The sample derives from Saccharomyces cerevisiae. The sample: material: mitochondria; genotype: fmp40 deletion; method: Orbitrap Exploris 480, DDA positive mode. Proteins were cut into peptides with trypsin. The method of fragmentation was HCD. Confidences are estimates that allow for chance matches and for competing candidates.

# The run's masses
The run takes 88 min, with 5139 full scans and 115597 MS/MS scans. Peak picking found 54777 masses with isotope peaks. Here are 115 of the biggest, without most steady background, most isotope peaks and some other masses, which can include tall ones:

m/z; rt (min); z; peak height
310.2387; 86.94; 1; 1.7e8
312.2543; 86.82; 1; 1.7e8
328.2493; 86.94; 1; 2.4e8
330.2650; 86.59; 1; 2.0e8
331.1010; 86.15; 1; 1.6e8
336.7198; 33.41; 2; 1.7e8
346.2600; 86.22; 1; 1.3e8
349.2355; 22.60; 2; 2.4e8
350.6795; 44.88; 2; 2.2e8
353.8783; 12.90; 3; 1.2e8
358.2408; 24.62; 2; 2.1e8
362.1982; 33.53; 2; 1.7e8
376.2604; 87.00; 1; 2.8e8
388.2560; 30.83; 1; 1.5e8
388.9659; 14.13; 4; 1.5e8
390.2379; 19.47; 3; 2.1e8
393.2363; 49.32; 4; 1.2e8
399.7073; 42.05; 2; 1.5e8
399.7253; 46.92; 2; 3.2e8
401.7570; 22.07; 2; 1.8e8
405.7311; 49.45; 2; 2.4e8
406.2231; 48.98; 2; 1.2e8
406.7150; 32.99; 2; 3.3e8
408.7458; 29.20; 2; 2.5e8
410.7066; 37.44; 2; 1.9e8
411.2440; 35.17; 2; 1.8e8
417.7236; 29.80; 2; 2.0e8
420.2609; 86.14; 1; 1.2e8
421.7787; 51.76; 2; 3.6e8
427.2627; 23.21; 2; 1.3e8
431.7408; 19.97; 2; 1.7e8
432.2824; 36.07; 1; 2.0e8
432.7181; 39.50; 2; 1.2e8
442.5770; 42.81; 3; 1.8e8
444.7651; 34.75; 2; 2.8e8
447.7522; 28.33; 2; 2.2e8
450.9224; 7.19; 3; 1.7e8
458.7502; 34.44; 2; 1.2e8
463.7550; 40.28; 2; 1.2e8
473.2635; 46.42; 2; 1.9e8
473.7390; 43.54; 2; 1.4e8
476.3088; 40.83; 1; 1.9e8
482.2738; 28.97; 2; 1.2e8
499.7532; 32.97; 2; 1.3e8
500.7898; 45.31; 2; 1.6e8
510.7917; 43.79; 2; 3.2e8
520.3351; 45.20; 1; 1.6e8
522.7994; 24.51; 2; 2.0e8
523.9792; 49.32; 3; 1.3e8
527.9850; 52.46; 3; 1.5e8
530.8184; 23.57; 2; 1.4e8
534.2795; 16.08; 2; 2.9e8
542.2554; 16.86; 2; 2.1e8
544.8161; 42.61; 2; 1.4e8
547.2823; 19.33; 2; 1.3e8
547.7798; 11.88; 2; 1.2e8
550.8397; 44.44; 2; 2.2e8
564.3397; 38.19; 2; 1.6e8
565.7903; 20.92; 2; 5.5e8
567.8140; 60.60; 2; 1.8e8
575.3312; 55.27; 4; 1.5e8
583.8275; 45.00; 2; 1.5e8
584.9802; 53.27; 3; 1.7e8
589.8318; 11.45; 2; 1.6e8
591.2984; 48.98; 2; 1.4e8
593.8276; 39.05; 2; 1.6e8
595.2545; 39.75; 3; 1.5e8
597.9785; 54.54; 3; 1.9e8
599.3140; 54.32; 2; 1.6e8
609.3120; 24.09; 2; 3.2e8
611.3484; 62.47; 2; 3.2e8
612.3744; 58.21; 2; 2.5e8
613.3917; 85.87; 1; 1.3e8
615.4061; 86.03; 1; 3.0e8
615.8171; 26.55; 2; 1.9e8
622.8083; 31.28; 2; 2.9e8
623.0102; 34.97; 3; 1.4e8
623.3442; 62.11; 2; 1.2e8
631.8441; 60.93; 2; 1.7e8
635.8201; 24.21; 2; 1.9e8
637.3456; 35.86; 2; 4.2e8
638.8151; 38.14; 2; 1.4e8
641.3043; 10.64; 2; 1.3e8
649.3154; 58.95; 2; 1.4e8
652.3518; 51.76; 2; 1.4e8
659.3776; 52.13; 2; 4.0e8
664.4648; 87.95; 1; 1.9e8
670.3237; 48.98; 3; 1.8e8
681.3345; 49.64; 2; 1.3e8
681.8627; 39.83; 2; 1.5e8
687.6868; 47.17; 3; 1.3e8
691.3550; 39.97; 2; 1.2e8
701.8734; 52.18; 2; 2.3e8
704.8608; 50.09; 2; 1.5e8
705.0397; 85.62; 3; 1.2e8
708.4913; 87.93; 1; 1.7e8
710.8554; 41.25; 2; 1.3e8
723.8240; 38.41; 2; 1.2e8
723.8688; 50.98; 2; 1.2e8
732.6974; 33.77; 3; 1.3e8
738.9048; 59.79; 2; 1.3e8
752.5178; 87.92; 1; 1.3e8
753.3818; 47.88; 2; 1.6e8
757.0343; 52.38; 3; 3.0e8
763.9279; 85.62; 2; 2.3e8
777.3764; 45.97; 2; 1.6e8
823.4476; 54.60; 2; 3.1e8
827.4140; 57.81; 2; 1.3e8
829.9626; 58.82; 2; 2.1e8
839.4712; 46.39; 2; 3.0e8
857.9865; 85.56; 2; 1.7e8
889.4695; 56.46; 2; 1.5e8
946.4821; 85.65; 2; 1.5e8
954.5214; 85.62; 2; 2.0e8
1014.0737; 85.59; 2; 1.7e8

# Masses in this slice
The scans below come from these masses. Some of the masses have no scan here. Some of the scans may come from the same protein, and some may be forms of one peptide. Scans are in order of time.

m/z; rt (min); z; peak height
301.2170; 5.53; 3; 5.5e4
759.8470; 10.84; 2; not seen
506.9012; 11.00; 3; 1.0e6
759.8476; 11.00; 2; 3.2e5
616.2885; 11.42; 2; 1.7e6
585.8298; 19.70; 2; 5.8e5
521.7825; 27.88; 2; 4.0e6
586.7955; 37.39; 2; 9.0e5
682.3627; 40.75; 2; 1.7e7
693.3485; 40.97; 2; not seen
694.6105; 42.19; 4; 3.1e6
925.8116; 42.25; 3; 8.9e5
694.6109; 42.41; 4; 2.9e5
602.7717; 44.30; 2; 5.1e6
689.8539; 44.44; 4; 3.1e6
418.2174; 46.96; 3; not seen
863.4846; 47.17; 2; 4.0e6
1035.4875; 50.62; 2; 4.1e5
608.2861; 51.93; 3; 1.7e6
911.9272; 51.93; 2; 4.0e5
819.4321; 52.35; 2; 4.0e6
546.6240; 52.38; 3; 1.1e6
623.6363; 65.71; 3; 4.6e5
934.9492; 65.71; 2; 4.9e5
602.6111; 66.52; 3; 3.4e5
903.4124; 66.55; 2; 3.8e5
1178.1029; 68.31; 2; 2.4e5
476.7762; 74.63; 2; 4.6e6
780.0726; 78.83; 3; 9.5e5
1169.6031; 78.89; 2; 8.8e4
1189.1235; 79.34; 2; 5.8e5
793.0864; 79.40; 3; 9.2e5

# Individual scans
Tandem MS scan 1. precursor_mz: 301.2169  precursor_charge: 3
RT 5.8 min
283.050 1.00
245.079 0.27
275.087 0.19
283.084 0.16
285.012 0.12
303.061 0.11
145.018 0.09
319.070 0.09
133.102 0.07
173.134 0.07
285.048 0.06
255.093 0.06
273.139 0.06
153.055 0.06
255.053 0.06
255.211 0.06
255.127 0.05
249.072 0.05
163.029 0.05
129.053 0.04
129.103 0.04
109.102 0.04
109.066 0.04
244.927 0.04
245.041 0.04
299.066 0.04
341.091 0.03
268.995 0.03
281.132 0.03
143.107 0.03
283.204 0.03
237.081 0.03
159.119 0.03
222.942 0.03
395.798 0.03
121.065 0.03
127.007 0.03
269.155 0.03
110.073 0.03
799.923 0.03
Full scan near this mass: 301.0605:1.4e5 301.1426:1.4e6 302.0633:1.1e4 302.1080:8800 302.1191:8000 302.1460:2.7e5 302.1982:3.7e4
Matched peaks: nothing assigned
Sequences that fit: unassigned

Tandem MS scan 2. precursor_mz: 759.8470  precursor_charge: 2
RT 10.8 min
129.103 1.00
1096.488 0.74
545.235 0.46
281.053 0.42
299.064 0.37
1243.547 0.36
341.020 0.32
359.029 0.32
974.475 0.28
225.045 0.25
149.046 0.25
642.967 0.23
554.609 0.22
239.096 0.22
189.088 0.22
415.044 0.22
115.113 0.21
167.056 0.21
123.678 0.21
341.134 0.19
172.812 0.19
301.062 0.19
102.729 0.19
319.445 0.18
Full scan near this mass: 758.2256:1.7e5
Matched peaks: 974.475 is y8 | 545.235 is b5 | 1243.547 is b11 | 189.088 is a2
Sequences that fit:
#1 SEDGRPPQNDFKE	about even
Source protein: Mitochondrial import inner membrane translocase subunit TIM22 (TIM22, Q12328), if the peptide is right

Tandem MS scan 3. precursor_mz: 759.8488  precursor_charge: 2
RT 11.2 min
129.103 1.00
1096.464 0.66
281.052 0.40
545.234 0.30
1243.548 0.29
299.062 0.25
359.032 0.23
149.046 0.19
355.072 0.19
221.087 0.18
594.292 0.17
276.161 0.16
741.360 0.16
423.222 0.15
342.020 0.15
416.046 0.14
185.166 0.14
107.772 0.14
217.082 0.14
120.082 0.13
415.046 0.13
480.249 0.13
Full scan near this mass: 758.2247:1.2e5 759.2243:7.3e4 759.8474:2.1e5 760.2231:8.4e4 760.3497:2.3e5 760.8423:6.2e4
Matched peaks: 423.222 is y3 | 594.292 is y10^2+ | 217.082 is b2 | 545.234 is b5 | 1096.464 is b10 | 1243.548 is b11 | 120.082 is imm(F)
Sequences that fit:
#1 SEDGRPPQNDFKE	highly likely
Source protein: Mitochondrial import inner membrane translocase subunit TIM22 (TIM22, Q12328)

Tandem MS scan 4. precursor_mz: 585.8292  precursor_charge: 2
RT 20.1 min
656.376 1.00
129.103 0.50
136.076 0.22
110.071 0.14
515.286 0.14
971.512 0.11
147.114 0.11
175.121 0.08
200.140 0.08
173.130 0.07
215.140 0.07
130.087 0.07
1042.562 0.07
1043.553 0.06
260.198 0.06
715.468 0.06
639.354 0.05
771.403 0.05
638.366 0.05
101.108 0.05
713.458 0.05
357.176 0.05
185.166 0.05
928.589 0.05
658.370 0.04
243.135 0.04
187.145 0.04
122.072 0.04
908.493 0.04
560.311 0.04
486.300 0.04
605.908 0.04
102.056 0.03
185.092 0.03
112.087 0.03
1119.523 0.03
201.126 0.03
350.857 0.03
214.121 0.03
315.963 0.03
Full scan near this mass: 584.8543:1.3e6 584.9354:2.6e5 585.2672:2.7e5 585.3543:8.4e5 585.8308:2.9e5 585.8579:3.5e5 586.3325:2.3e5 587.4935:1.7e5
Matched peaks: 175.121 is y1 | 656.376 is y6 | 771.403 is y7 | 971.512 is y9 | 1042.562 is y10 | 200.140 is b2 | 515.286 is b5 | 638.366 is y6-18 | 639.354 is y6-17 | 101.108 is a1 | 173.130 is SL-28 internal | 185.092 is PS internal | 201.126 is SL internal | 112.087 is imm(R-17)
Sequences that fit:
#1 KASLDPPSISR	almost certain
Source protein: Large ribosomal subunit protein mL38 (MRPL35, Q06678)

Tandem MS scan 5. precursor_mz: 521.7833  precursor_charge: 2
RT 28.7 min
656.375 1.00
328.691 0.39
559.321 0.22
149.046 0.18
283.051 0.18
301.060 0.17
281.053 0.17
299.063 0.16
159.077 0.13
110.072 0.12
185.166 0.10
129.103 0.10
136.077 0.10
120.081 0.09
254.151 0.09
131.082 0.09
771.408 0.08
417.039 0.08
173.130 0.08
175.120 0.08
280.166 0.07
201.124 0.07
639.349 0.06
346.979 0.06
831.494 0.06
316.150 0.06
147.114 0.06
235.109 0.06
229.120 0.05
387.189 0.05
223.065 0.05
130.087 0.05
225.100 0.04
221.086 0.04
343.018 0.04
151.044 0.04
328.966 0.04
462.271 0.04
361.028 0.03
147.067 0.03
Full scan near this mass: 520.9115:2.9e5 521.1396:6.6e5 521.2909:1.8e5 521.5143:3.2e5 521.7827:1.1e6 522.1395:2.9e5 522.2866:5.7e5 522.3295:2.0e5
Relative to scan 4, this peptide measures about 128.09 Da lighter. Recurring here: that scan's y1, y6 and y7. Moved by the same mass: that scan's b5 to 387.189 (b4 here).
Matched peaks: 175.120 is y1 | 462.271 is y4 | 559.321 is y5 | 280.166 is y5^2+ | 656.375 is y6 | 328.691 is y6^2+ | 771.408 is y7 | 159.077 is b2 | 387.189 is b4 | 639.349 is y6-17 | 254.151 is b3-18 | 131.082 is a2 | 173.130 is SL-28 internal | 201.124 is SL internal | 229.120 is LD internal | 316.150 is SLD internal
Sequences that fit:
#1 ASLDPPSISR	almost certain
Source protein: Large ribosomal subunit protein mL38 (MRPL35, Q06678)

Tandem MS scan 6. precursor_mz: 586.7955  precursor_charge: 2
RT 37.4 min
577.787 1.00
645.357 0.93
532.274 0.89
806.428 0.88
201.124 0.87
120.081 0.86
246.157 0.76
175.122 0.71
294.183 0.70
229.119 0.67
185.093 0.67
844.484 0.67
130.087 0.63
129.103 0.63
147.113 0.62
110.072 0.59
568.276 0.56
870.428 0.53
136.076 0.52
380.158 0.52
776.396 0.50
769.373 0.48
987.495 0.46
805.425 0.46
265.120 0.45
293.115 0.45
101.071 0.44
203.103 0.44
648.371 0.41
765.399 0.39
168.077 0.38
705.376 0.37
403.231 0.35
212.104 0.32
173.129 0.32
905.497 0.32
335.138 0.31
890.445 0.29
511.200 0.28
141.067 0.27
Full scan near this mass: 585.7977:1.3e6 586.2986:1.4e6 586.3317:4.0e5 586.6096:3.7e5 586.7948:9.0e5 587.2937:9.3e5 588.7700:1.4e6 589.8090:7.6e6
Matched peaks: 175.122 is y1 | 403.231 is y3 | 532.274 is y4 | 645.357 is y5 | 776.396 is y6 | 890.445 is y7 | 987.495 is y8 | 168.077 is b2-18 | 380.158 is b4-17 | 511.200 is b5-17 | 101.071 is a1 | 577.787 is precursor-18^2+
Sequences that fit:
#1 QGPNMLEIDR	almost certain
Source protein: Large ribosomal subunit protein mL38 (MRPL35, Q06678)

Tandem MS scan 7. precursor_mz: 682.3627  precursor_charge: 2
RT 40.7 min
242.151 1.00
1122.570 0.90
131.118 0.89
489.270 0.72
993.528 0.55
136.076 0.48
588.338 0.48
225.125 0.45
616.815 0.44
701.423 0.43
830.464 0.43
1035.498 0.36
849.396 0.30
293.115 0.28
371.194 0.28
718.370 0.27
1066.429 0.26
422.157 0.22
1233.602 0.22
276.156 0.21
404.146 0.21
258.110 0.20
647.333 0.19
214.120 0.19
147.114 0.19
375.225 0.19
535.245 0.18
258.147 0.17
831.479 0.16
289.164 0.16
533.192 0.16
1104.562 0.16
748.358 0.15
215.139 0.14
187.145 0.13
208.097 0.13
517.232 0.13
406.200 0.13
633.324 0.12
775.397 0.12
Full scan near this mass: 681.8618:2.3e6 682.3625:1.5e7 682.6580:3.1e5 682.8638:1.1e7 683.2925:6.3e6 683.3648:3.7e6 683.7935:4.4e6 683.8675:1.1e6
Matched peaks: 147.114 is y1 | 276.156 is y2 | 375.225 is y3 | 489.270 is y4 | 588.338 is y5 | 701.423 is y6 | 830.464 is y7 | 993.528 is y8 | 1122.570 is y9 | 242.151 is b2 | 371.194 is b3 | 258.147 is y2-18 | 1104.562 is y9-18 | 1233.602 is y10-17 | 616.815 is y10-18^2+ | 225.125 is b2-17 | 517.232 is b4-17 | 214.120 is VN internal | 258.110 is QE internal | 293.115 is EY internal | 404.146 is EYE-18 internal | 406.200 is YEL internal | 422.157 is EYE internal | 535.245 is EYEL internal | 136.076 is imm(Y)
Sequences that fit:
#1 IQEYELVNVEK	almost certain
Source protein: Large ribosomal subunit protein mL38 (MRPL35, Q06678)

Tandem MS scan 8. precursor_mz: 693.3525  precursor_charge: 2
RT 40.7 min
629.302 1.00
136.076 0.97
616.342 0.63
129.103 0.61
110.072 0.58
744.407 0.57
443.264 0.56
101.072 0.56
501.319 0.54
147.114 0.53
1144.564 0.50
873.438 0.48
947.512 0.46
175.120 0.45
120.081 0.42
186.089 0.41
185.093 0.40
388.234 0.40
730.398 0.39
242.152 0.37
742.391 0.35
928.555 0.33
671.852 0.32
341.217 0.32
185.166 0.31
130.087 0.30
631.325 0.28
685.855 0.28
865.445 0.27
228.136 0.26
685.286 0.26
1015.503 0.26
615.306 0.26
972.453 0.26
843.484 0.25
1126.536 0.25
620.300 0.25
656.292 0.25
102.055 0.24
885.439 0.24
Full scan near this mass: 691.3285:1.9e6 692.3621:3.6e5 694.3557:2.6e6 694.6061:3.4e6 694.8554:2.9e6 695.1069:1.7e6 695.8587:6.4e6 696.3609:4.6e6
Matched peaks: 147.114 is y1 | 1144.564 is y9 | 242.152 is b2 | 685.286 is b5 | 129.103 is y1-18 | 130.087 is y1-17 | 101.072 is imm(Q) | 102.055 is imm(E) | 136.076 is imm(Y)
Sequences that fit:
#1 IQEYELVNVEK plus a sodium ion in place of a proton (+21.982 Da), site not determined	about even
Source protein: Large ribosomal subunit protein mL38 (MRPL35, Q06678), if the peptide is right

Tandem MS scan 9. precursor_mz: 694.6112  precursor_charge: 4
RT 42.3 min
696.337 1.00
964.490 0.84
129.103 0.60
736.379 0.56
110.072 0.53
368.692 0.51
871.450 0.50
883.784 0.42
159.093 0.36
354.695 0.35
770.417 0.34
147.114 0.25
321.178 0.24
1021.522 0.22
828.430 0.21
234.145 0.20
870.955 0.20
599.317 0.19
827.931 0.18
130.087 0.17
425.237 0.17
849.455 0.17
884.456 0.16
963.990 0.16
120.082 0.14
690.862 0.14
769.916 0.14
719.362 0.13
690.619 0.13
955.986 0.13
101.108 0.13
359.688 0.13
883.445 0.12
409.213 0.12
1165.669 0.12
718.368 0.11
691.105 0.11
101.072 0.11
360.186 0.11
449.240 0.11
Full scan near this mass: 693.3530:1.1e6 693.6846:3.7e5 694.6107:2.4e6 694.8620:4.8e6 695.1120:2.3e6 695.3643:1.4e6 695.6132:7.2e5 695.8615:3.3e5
Matched peaks: 147.114 is y1 | 234.145 is y2 | 321.178 is y3 | 449.240 is y4 | 769.916 is y14^2+ | 870.955 is y16^2+ | 599.317 is b6 | 736.379 is b7 | 368.692 is b7^2+ | 849.455 is b8 | 425.237 is b8^2+ | 963.990 is b17^2+ | 129.103 is y1-18 | 130.087 is y1-17 | 718.368 is b7-18 | 719.362 is b7-17 | 359.688 is b7-18^2+ | 360.186 is b7-17^2+ | 101.108 is a1 | 101.072 is imm(Q) | 110.072 is imm(H) | 120.082 is imm(F) | 159.093 is imm(W)
Sequences that fit:
#1 KPNATSHIWSDFTTRPSSLSIQSSK	highly likely
Source protein: Large ribosomal subunit protein mL38 (MRPL35, Q06678)

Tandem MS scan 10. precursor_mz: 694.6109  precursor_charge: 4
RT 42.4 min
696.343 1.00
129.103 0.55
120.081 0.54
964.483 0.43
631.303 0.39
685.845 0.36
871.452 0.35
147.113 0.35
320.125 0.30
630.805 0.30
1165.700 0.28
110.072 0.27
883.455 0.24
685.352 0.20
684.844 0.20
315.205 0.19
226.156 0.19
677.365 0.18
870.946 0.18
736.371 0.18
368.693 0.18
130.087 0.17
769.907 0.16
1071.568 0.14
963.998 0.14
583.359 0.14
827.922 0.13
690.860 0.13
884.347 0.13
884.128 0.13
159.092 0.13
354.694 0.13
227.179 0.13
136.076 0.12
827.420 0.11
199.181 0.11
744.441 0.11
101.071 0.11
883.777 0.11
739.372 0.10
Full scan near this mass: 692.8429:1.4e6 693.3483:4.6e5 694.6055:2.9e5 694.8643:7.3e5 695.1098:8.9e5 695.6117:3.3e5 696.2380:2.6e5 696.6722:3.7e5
Same precursor as scan 9 and at about the same time. Recurring here: scan 9's b7, b7^2+, y1, y14^2+ and y16^2+.
Matched peaks: 147.113 is y1 | 769.907 is y14^2+ | 827.420 is y15^2+ | 870.946 is y16^2+ | 963.998 is y17^2+ | 226.156 is b2 | 736.371 is b7 | 368.693 is b7^2+ | 129.103 is y1-18 | 130.087 is y1-17 | 101.071 is imm(Q) | 110.072 is imm(H) | 120.081 is imm(F) | 159.092 is imm(W) | 827.922 is y15^2+ 13C | 871.452 is y16^2+ 13C
Sequences that fit:
#1 KPNATSHIWSDFTTRPSSLSIQSSK	highly likely
Source protein: Large ribosomal subunit protein mL38 (MRPL35, Q06678)

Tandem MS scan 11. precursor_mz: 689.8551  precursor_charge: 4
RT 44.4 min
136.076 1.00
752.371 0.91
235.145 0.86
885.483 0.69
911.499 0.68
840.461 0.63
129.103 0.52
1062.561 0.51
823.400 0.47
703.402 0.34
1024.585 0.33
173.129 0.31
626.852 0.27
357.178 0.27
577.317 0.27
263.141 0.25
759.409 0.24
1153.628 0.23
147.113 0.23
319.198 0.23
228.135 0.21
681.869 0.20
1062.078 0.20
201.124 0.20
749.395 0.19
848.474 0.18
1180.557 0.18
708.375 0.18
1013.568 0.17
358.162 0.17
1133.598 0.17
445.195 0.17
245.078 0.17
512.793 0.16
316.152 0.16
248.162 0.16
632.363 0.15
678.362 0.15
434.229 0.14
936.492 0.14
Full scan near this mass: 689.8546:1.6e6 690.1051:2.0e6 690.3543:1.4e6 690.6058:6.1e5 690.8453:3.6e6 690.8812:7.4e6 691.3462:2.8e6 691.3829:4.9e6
Matched peaks: nothing assigned
Sequences that fit: no confident match

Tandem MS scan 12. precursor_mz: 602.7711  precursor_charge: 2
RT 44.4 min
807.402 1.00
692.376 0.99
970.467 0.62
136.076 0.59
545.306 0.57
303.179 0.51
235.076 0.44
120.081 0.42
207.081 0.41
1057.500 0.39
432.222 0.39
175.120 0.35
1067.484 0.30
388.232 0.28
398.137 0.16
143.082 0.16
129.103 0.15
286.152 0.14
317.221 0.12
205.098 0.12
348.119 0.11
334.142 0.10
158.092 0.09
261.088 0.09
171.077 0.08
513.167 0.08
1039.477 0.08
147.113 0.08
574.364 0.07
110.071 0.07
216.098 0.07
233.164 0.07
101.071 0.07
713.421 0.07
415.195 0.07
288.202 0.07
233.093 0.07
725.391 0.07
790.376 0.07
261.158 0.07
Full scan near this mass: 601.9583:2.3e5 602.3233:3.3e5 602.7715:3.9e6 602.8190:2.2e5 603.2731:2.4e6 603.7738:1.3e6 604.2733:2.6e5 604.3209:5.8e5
Matched peaks: 175.120 is y1 | 303.179 is y2 | 432.222 is y3 | 545.306 is y4 | 692.376 is y5 | 807.402 is y6 | 970.467 is y7 | 1057.500 is y8 | 235.076 is b2 | 398.137 is b3 | 513.167 is b4 | 158.092 is y1-17 | 286.152 is y2-17 | 415.195 is y3-17 | 790.376 is y6-17 | 171.077 is b2-64 | 334.142 is b3-64 | 207.081 is a2 | 101.071 is imm(Q) | 120.081 is imm(F) | 136.076 is imm(Y)
Sequences that fit:
#1 M(ox)SYDFLEQR	almost certain
Source protein: Large ribosomal subunit protein mL38 (MRPL35, Q06678)

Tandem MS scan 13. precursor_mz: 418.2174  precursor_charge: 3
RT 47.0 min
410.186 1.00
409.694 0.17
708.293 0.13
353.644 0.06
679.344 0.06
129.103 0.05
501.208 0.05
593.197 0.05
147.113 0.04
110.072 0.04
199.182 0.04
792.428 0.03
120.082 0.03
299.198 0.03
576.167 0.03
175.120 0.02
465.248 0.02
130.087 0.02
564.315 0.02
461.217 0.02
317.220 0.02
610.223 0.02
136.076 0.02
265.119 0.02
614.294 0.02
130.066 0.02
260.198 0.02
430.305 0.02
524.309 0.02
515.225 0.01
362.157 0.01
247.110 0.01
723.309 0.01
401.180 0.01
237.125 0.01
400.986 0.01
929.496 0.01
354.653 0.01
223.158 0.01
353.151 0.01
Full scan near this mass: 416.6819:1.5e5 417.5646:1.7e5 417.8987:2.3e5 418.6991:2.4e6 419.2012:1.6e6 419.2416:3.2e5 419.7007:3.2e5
Matched peaks: 175.120 is y1 | 564.315 is y4 | 679.344 is y5 | 792.428 is y6 | 929.496 is y7 | 465.248 is y7^2+ | 461.217 is b4 | 409.694 is b7^2+ | 110.072 is imm(H) | 120.082 is imm(F)
Sequences that fit:
#1 PPEHIDEIFR	almost certain
Source protein: Large ribosomal subunit protein mL38 (MRPL35, Q06678)

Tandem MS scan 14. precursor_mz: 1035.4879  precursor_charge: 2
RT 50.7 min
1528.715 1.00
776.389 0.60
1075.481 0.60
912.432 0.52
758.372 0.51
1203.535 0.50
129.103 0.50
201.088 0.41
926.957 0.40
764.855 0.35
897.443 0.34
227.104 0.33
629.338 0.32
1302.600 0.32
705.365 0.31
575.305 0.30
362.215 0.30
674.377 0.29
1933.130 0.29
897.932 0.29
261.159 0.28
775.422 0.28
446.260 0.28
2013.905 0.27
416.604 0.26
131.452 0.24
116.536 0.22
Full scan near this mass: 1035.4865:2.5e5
Matched peaks: 261.159 is y2 | 912.432 is y7 | 1075.481 is y8 | 1203.535 is y9 | 1302.600 is y10 | 1528.715 is y12 | 764.855 is y12^2+ | 201.088 is b2 | 129.103 is y1-18
Sequences that fit:
#1 AEINNPEVQYNFQFN(deam)NK	about even
#2 AEINNPEVQYN(deam)FQFNNK	less likely
#3 AEINNPEVQYNFQFNN(deam)K	less likely
Source protein: Large ribosomal subunit protein mL38 (MRPL35, Q06678)

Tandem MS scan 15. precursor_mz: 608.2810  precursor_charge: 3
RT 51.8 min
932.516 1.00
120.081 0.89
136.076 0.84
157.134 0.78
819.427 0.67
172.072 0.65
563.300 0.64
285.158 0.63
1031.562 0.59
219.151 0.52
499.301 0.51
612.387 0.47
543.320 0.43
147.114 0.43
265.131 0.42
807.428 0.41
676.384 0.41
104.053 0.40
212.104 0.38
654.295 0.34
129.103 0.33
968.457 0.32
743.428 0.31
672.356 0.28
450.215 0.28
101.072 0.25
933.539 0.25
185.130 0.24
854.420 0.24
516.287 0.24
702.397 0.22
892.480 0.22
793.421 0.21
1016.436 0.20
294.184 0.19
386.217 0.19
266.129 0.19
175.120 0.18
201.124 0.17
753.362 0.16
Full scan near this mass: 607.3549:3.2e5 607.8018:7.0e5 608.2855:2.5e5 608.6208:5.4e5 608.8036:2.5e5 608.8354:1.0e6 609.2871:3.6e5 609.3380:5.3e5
Matched peaks: 175.120 is y1 | 450.215 is y3 | 563.300 is y4 | 676.384 is y5 | 807.428 is y6 | 266.129 is b2 | 1016.436 is b8 | 386.217 is y3-64 | 499.301 is y4-64 | 612.387 is y5-64 | 743.428 is y6-64 | 101.072 is a1 | 104.053 is imm(M) | 136.076 is imm(Y)
Sequences that fit:
#1 QHWESYGQMLLM(ox)QR	more likely than not
Source protein: Large ribosomal subunit protein mL38 (MRPL35, Q06678), if the peptide is right

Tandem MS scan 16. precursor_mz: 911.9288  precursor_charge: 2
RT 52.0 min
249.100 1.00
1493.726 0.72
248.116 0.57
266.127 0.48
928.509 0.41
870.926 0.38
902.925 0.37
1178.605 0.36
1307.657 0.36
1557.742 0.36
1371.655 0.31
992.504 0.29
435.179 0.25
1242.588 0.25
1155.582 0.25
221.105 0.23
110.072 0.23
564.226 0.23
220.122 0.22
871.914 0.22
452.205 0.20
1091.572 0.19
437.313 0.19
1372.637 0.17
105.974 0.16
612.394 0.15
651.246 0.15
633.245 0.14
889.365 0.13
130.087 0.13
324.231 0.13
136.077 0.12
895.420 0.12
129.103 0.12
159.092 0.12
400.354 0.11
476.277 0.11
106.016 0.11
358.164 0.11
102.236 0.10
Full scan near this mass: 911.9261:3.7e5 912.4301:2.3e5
Matched peaks: 992.504 is y8 | 1155.582 is y9 | 1242.588 is y10 | 1371.655 is y11 | 1557.742 is y12 | 266.127 is b2 | 452.205 is b3 | 928.509 is y8-64 | 1091.572 is y9-64 | 1178.605 is y10-64 | 1307.657 is y11-64 | 1493.726 is y12-64 | 248.116 is b2-18 | 249.100 is b2-17 | 435.179 is b3-17 | 564.226 is b4-17 | 651.246 is b5-17 | 902.925 is precursor-18^2+ | 110.072 is imm(H) | 136.077 is imm(Y) | 159.092 is imm(W)
Sequences that fit:
#1 QHWESYGQMLLM(ox)QR	about even
#2 QHWESYGQM(ox)LLMQR	less likely
Source protein: Large ribosomal subunit protein mL38 (MRPL35, Q06678)

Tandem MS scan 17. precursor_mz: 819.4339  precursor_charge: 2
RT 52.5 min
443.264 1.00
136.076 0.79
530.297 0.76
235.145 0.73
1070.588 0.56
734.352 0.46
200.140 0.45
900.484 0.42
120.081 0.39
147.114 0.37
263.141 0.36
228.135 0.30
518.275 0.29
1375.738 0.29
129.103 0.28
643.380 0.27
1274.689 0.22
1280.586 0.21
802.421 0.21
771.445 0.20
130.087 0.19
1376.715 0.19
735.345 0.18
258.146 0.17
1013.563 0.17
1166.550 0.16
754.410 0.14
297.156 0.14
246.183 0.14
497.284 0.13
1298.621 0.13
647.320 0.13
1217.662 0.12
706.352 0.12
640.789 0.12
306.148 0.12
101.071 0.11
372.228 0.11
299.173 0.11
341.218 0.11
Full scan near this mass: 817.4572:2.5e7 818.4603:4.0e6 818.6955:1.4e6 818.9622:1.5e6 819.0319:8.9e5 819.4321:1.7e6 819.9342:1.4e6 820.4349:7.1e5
Matched peaks: 147.114 is y1 | 443.264 is y4 | 530.297 is y5 | 643.380 is y6 | 771.445 is y7 | 900.484 is y8 | 1013.563 is y9 | 1070.588 is y10 | 1217.662 is y11 | 1274.689 is y12 | 1375.738 is y13 | 263.141 is b2 | 129.103 is y1-18 | 130.087 is y1-17 | 258.146 is y2-17 | 754.410 is y7-17 | 235.145 is a2 | 297.156 is PAQ internal | 306.148 is TGF internal | 101.071 is imm(Q) | 120.081 is imm(F) | 136.076 is imm(Y)
Sequences that fit:
#1 VYTGFGLEQISPAQK	almost certain
Source protein: Mitochondrial import inner membrane translocase subunit TIM22 (TIM22, Q12328)

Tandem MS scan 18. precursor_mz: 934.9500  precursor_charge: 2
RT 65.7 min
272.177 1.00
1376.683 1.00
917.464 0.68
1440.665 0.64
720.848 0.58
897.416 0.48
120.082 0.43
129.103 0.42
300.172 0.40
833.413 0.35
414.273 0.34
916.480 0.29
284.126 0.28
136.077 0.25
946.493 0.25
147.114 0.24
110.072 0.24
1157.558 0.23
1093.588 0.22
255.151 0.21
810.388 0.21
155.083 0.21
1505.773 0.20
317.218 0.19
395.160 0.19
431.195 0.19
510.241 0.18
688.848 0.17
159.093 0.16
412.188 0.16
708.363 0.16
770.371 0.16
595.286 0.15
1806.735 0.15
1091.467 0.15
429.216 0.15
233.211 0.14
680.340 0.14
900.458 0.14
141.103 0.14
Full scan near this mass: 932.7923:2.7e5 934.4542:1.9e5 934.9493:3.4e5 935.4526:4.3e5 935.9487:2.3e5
Matched peaks: 510.241 is y4 | 810.388 is y7 | 897.416 is y8 | 1157.558 is y10 | 1440.665 is y13 | 720.848 is y13^2+ | 300.172 is b2 | 429.216 is b3 | 1376.683 is y13-64 | 688.848 is y13-64^2+ | 833.413 is y15-17^2+ | 272.177 is a2 | 284.126 is EPG internal | 431.195 is PGEF internal | 120.082 is imm(F) | 159.093 is imm(W)
Sequences that fit:
#1 WIEPGEFLSSNVTSM(ox)R	highly likely
Source protein: Large ribosomal subunit protein mL38 (MRPL35, Q06678)

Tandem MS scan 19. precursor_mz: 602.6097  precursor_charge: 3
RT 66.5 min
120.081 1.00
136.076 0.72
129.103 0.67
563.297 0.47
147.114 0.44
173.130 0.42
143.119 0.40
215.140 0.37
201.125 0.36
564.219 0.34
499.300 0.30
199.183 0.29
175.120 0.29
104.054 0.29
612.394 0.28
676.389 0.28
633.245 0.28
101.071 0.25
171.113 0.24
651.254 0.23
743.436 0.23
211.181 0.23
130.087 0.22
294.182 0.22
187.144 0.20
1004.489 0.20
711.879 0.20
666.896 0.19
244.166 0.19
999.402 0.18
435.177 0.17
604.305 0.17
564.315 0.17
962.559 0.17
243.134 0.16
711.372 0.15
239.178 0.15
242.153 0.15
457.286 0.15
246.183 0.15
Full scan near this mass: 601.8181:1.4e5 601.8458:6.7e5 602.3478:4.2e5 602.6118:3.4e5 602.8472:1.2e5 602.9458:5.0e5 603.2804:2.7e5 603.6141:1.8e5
Matched peaks: 175.120 is y1 | 563.297 is y4 | 676.389 is y5 | 435.177 is b3 | 564.219 is b4 | 651.254 is b5 | 999.402 is b8 | 499.300 is y4-64 | 633.245 is b5-18 | 101.071 is imm(Q) | 104.054 is imm(M) | 136.076 is imm(Y)
Sequences that fit:
#1 (pyro)-QHWESYGQMLLM(ox)QR	almost certain
Source protein: Large ribosomal subunit protein mL38 (MRPL35, Q06678)

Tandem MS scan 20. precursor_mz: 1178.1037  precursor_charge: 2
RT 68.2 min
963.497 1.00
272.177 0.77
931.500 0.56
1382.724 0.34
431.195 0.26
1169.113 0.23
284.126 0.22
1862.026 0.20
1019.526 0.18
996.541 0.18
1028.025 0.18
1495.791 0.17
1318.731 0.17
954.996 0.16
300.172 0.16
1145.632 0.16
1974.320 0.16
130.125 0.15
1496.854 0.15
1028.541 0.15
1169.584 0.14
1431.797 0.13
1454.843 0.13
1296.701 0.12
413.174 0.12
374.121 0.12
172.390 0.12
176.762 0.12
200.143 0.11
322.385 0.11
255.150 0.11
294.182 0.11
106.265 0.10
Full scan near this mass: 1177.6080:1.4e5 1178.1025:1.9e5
Matched peaks: 294.182 is y2 | 1382.724 is y12 | 1495.791 is y13 | 963.497 is y17^2+ | 1028.025 is y18^2+ | 300.172 is b2 | 1431.797 is y13-64 | 931.500 is y17-64^2+ | 954.996 is y17-17^2+ | 272.177 is a2 | 284.126 is EPG internal | 431.195 is PGEF internal
Sequences that fit:
#1 WIEPGEFLSSNVTSM(ox)RPIFK at M+1	highly likely
Source protein: Large ribosomal subunit protein mL38 (MRPL35, Q06678)

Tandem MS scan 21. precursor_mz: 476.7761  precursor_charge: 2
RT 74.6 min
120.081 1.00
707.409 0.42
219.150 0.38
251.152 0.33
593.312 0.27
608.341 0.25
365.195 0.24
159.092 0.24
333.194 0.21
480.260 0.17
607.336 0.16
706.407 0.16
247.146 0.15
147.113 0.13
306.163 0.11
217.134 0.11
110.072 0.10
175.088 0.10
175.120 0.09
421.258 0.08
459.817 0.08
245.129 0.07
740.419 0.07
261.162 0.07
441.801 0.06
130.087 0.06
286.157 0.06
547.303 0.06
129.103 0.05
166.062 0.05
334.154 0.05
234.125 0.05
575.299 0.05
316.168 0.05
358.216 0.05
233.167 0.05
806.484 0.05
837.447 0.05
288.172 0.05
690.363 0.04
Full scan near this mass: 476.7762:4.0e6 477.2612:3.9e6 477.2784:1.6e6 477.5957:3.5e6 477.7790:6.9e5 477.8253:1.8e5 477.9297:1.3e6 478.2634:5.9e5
Matched peaks: 175.120 is y1 | 421.258 is y3 | 607.336 is y4 | 706.407 is y5 | 247.146 is b2 | 219.150 is a2 | 120.081 is imm(F) | 159.092 is imm(W)
Sequences that fit:
#1 FVVWVFR	highly likely
Source protein: Large ribosomal subunit protein mL38 (MRPL35, Q06678)
Apparently also in the isolation window: LHNLDPFIFWK/3 at m/z 477.26, with 147.113 is y1 | 251.152 is b2 | 333.194 is y2 | 365.195 is b3 | 480.260 is y3 | 690.363 is b6 | 740.419 is y5

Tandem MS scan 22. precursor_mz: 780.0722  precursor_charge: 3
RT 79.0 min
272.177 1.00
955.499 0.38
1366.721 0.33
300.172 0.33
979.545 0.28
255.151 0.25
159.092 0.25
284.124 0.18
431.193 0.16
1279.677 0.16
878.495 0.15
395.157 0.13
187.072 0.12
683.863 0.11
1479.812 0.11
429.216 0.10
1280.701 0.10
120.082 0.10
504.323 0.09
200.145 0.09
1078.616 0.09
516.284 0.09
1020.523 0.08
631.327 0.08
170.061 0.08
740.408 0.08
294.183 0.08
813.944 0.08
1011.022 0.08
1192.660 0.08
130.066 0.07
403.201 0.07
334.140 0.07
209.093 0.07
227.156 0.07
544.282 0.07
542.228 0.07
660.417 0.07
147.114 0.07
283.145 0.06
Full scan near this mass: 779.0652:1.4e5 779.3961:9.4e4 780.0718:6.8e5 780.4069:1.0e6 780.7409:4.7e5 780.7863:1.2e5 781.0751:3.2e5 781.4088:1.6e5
Against scan 18, this peptide measures about 469.31 Da heavier. The peaks in common include scan 18's b2 and b3. Moved by the same mass, divided by the ion's charge: that scan's y4 to 979.545 (y8 here), y7 to 1279.677 (y11 here), y8 to 1366.721 (y12 here), y13^2+ to 955.499 (y17^2+ here).
Matched peaks: 147.114 is y1 | 294.183 is y2 | 504.323 is y4 | 660.417 is y5 | 878.495 is y7 | 979.545 is y8 | 1078.616 is y9 | 1192.660 is y10 | 1279.677 is y11 | 1366.721 is y12 | 683.863 is y12^2+ | 1479.812 is y13 | 740.408 is y13^2+ | 813.944 is y14^2+ | 955.499 is y17^2+ | 300.172 is b2 | 429.216 is b3 | 1011.022 is y18-18^2+ | 272.177 is a2 | 187.072 is GE internal | 284.124 is EPG internal | 334.140 is GEF internal | 431.193 is PGEF internal | 544.282 is PGEFL internal | 120.082 is imm(F) | 159.092 is imm(W)
Sequences that fit:
#1 WIEPGEFLSSNVTSMRPIFK	almost certain
Source protein: Large ribosomal subunit protein mL38 (MRPL35, Q06678)

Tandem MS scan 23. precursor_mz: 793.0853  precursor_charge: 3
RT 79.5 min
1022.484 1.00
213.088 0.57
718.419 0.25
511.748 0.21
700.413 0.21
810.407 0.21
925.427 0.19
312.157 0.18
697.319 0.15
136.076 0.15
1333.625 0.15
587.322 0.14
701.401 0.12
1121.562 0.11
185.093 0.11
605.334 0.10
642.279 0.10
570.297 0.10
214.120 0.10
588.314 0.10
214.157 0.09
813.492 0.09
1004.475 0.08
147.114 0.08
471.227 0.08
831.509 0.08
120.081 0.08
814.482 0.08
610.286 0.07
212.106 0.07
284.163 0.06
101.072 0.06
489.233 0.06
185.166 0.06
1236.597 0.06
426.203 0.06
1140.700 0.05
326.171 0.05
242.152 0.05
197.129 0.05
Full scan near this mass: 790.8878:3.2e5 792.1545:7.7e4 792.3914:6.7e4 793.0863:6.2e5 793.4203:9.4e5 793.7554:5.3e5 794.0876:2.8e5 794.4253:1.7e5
Matched peaks: 147.114 is y1 | 610.286 is y5 | 697.319 is y6 | 810.407 is y7 | 925.427 is y8 | 1022.484 is y9 | 511.748 is y9^2+ | 1121.562 is y10 | 1236.597 is y11 | 1333.625 is y12 | 242.152 is b2 | 605.334 is b5 | 718.419 is b6 | 831.509 is b7 | 1004.475 is y9-18 | 489.233 is b4-17 | 587.322 is b5-18 | 588.314 is b5-17 | 700.413 is b6-18 | 701.401 is b6-17 | 813.492 is b7-18 | 814.482 is b7-17 | 101.072 is a1 | 214.157 is a2 | 185.093 is PD-28 internal | 197.129 is VP internal | 212.106 is NP internal | 213.088 is PD internal | 214.120 is VN internal | 312.157 is PDV internal | 326.171 is PDL internal | 426.203 is VNPD internal | 642.279 is PDLSND internal | 120.081 is imm(F) | 136.076 is imm(Y)
Sequences that fit:
#1 QLYTVLIVNPDVPDLSNDSFK	almost certain
Source protein: Large ribosomal subunit protein mL38 (MRPL35, Q06678)

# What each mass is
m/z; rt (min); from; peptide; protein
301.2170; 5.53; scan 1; unknown; -
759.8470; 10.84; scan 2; SEDGRPPQNDFKE (uncertain); TIM22, if the peptide is right
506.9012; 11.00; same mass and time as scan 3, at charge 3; SEDGRPPQNDFKE; TIM22
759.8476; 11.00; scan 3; SEDGRPPQNDFKE; TIM22
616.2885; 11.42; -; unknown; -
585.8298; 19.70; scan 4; KASLDPPSISR; MRPL35
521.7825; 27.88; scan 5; ASLDPPSISR; MRPL35
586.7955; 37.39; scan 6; QGPNMLEIDR; MRPL35
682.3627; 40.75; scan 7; IQEYELVNVEK; MRPL35
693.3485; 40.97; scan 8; IQEYELVNVEK, carrying a sodium ion in place of a proton (+21.982 Da) at an undetermined site (only a guess); MRPL35, if the peptide is right
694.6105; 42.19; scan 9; KPNATSHIWSDFTTRPSSLSIQSSK; MRPL35
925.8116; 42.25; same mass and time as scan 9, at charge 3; KPNATSHIWSDFTTRPSSLSIQSSK; MRPL35
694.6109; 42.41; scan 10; KPNATSHIWSDFTTRPSSLSIQSSK; MRPL35
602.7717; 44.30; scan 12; M(ox)SYDFLEQR; MRPL35
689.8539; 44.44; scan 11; unknown; -
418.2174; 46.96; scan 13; PPEHIDEIFR; MRPL35
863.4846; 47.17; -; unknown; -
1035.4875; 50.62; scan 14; AEINNPEVQYNFQFN(deam)NK (site uncertain); MRPL35
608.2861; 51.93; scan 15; QHWESYGQMLLM(ox)QR (uncertain); MRPL35, if the peptide is right
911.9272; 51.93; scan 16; QHWESYGQMLLM(ox)QR (site uncertain); MRPL35
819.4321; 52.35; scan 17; VYTGFGLEQISPAQK; TIM22
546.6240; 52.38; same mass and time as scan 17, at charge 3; VYTGFGLEQISPAQK; TIM22
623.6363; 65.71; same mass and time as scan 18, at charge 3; WIEPGEFLSSNVTSM(ox)R; MRPL35
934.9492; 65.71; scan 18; WIEPGEFLSSNVTSM(ox)R; MRPL35
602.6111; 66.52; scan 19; (pyro)-QHWESYGQMLLM(ox)QR; MRPL35
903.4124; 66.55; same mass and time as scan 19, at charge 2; (pyro)-QHWESYGQMLLM(ox)QR; MRPL35
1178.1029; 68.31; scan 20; WIEPGEFLSSNVTSM(ox)RPIFK at M+1; MRPL35
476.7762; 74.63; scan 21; FVVWVFR; MRPL35
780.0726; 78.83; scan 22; WIEPGEFLSSNVTSMRPIFK; MRPL35
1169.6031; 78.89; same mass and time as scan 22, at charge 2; WIEPGEFLSSNVTSMRPIFK; MRPL35
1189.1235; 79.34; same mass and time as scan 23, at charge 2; QLYTVLIVNPDVPDLSNDSFK; MRPL35
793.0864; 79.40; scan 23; QLYTVLIVNPDVPDLSNDSFK; MRPL35

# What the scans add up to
- Scans 3 and 17: 2 peptides of Mitochondrial import inner membrane translocase subunit TIM22 (TIM22, Q12328). These scans cover residues 2-16 and 195-207 of its 207 residues. Scan 2 may belong here too.
- Scans 4, 5, 6, 7, 9, 10, 12, 13, 14, 16, 18, 19, 20, 21, 22 and 23: 13 peptides of Large ribosomal subunit protein mL38 (MRPL35, Q06678). These scans cover residues 14-38, 47-57, 66-84, 108-124, 145-158, 191-242, 289-295 and 303-312 of its 367 residues. Scans 8 and 15 may belong here too.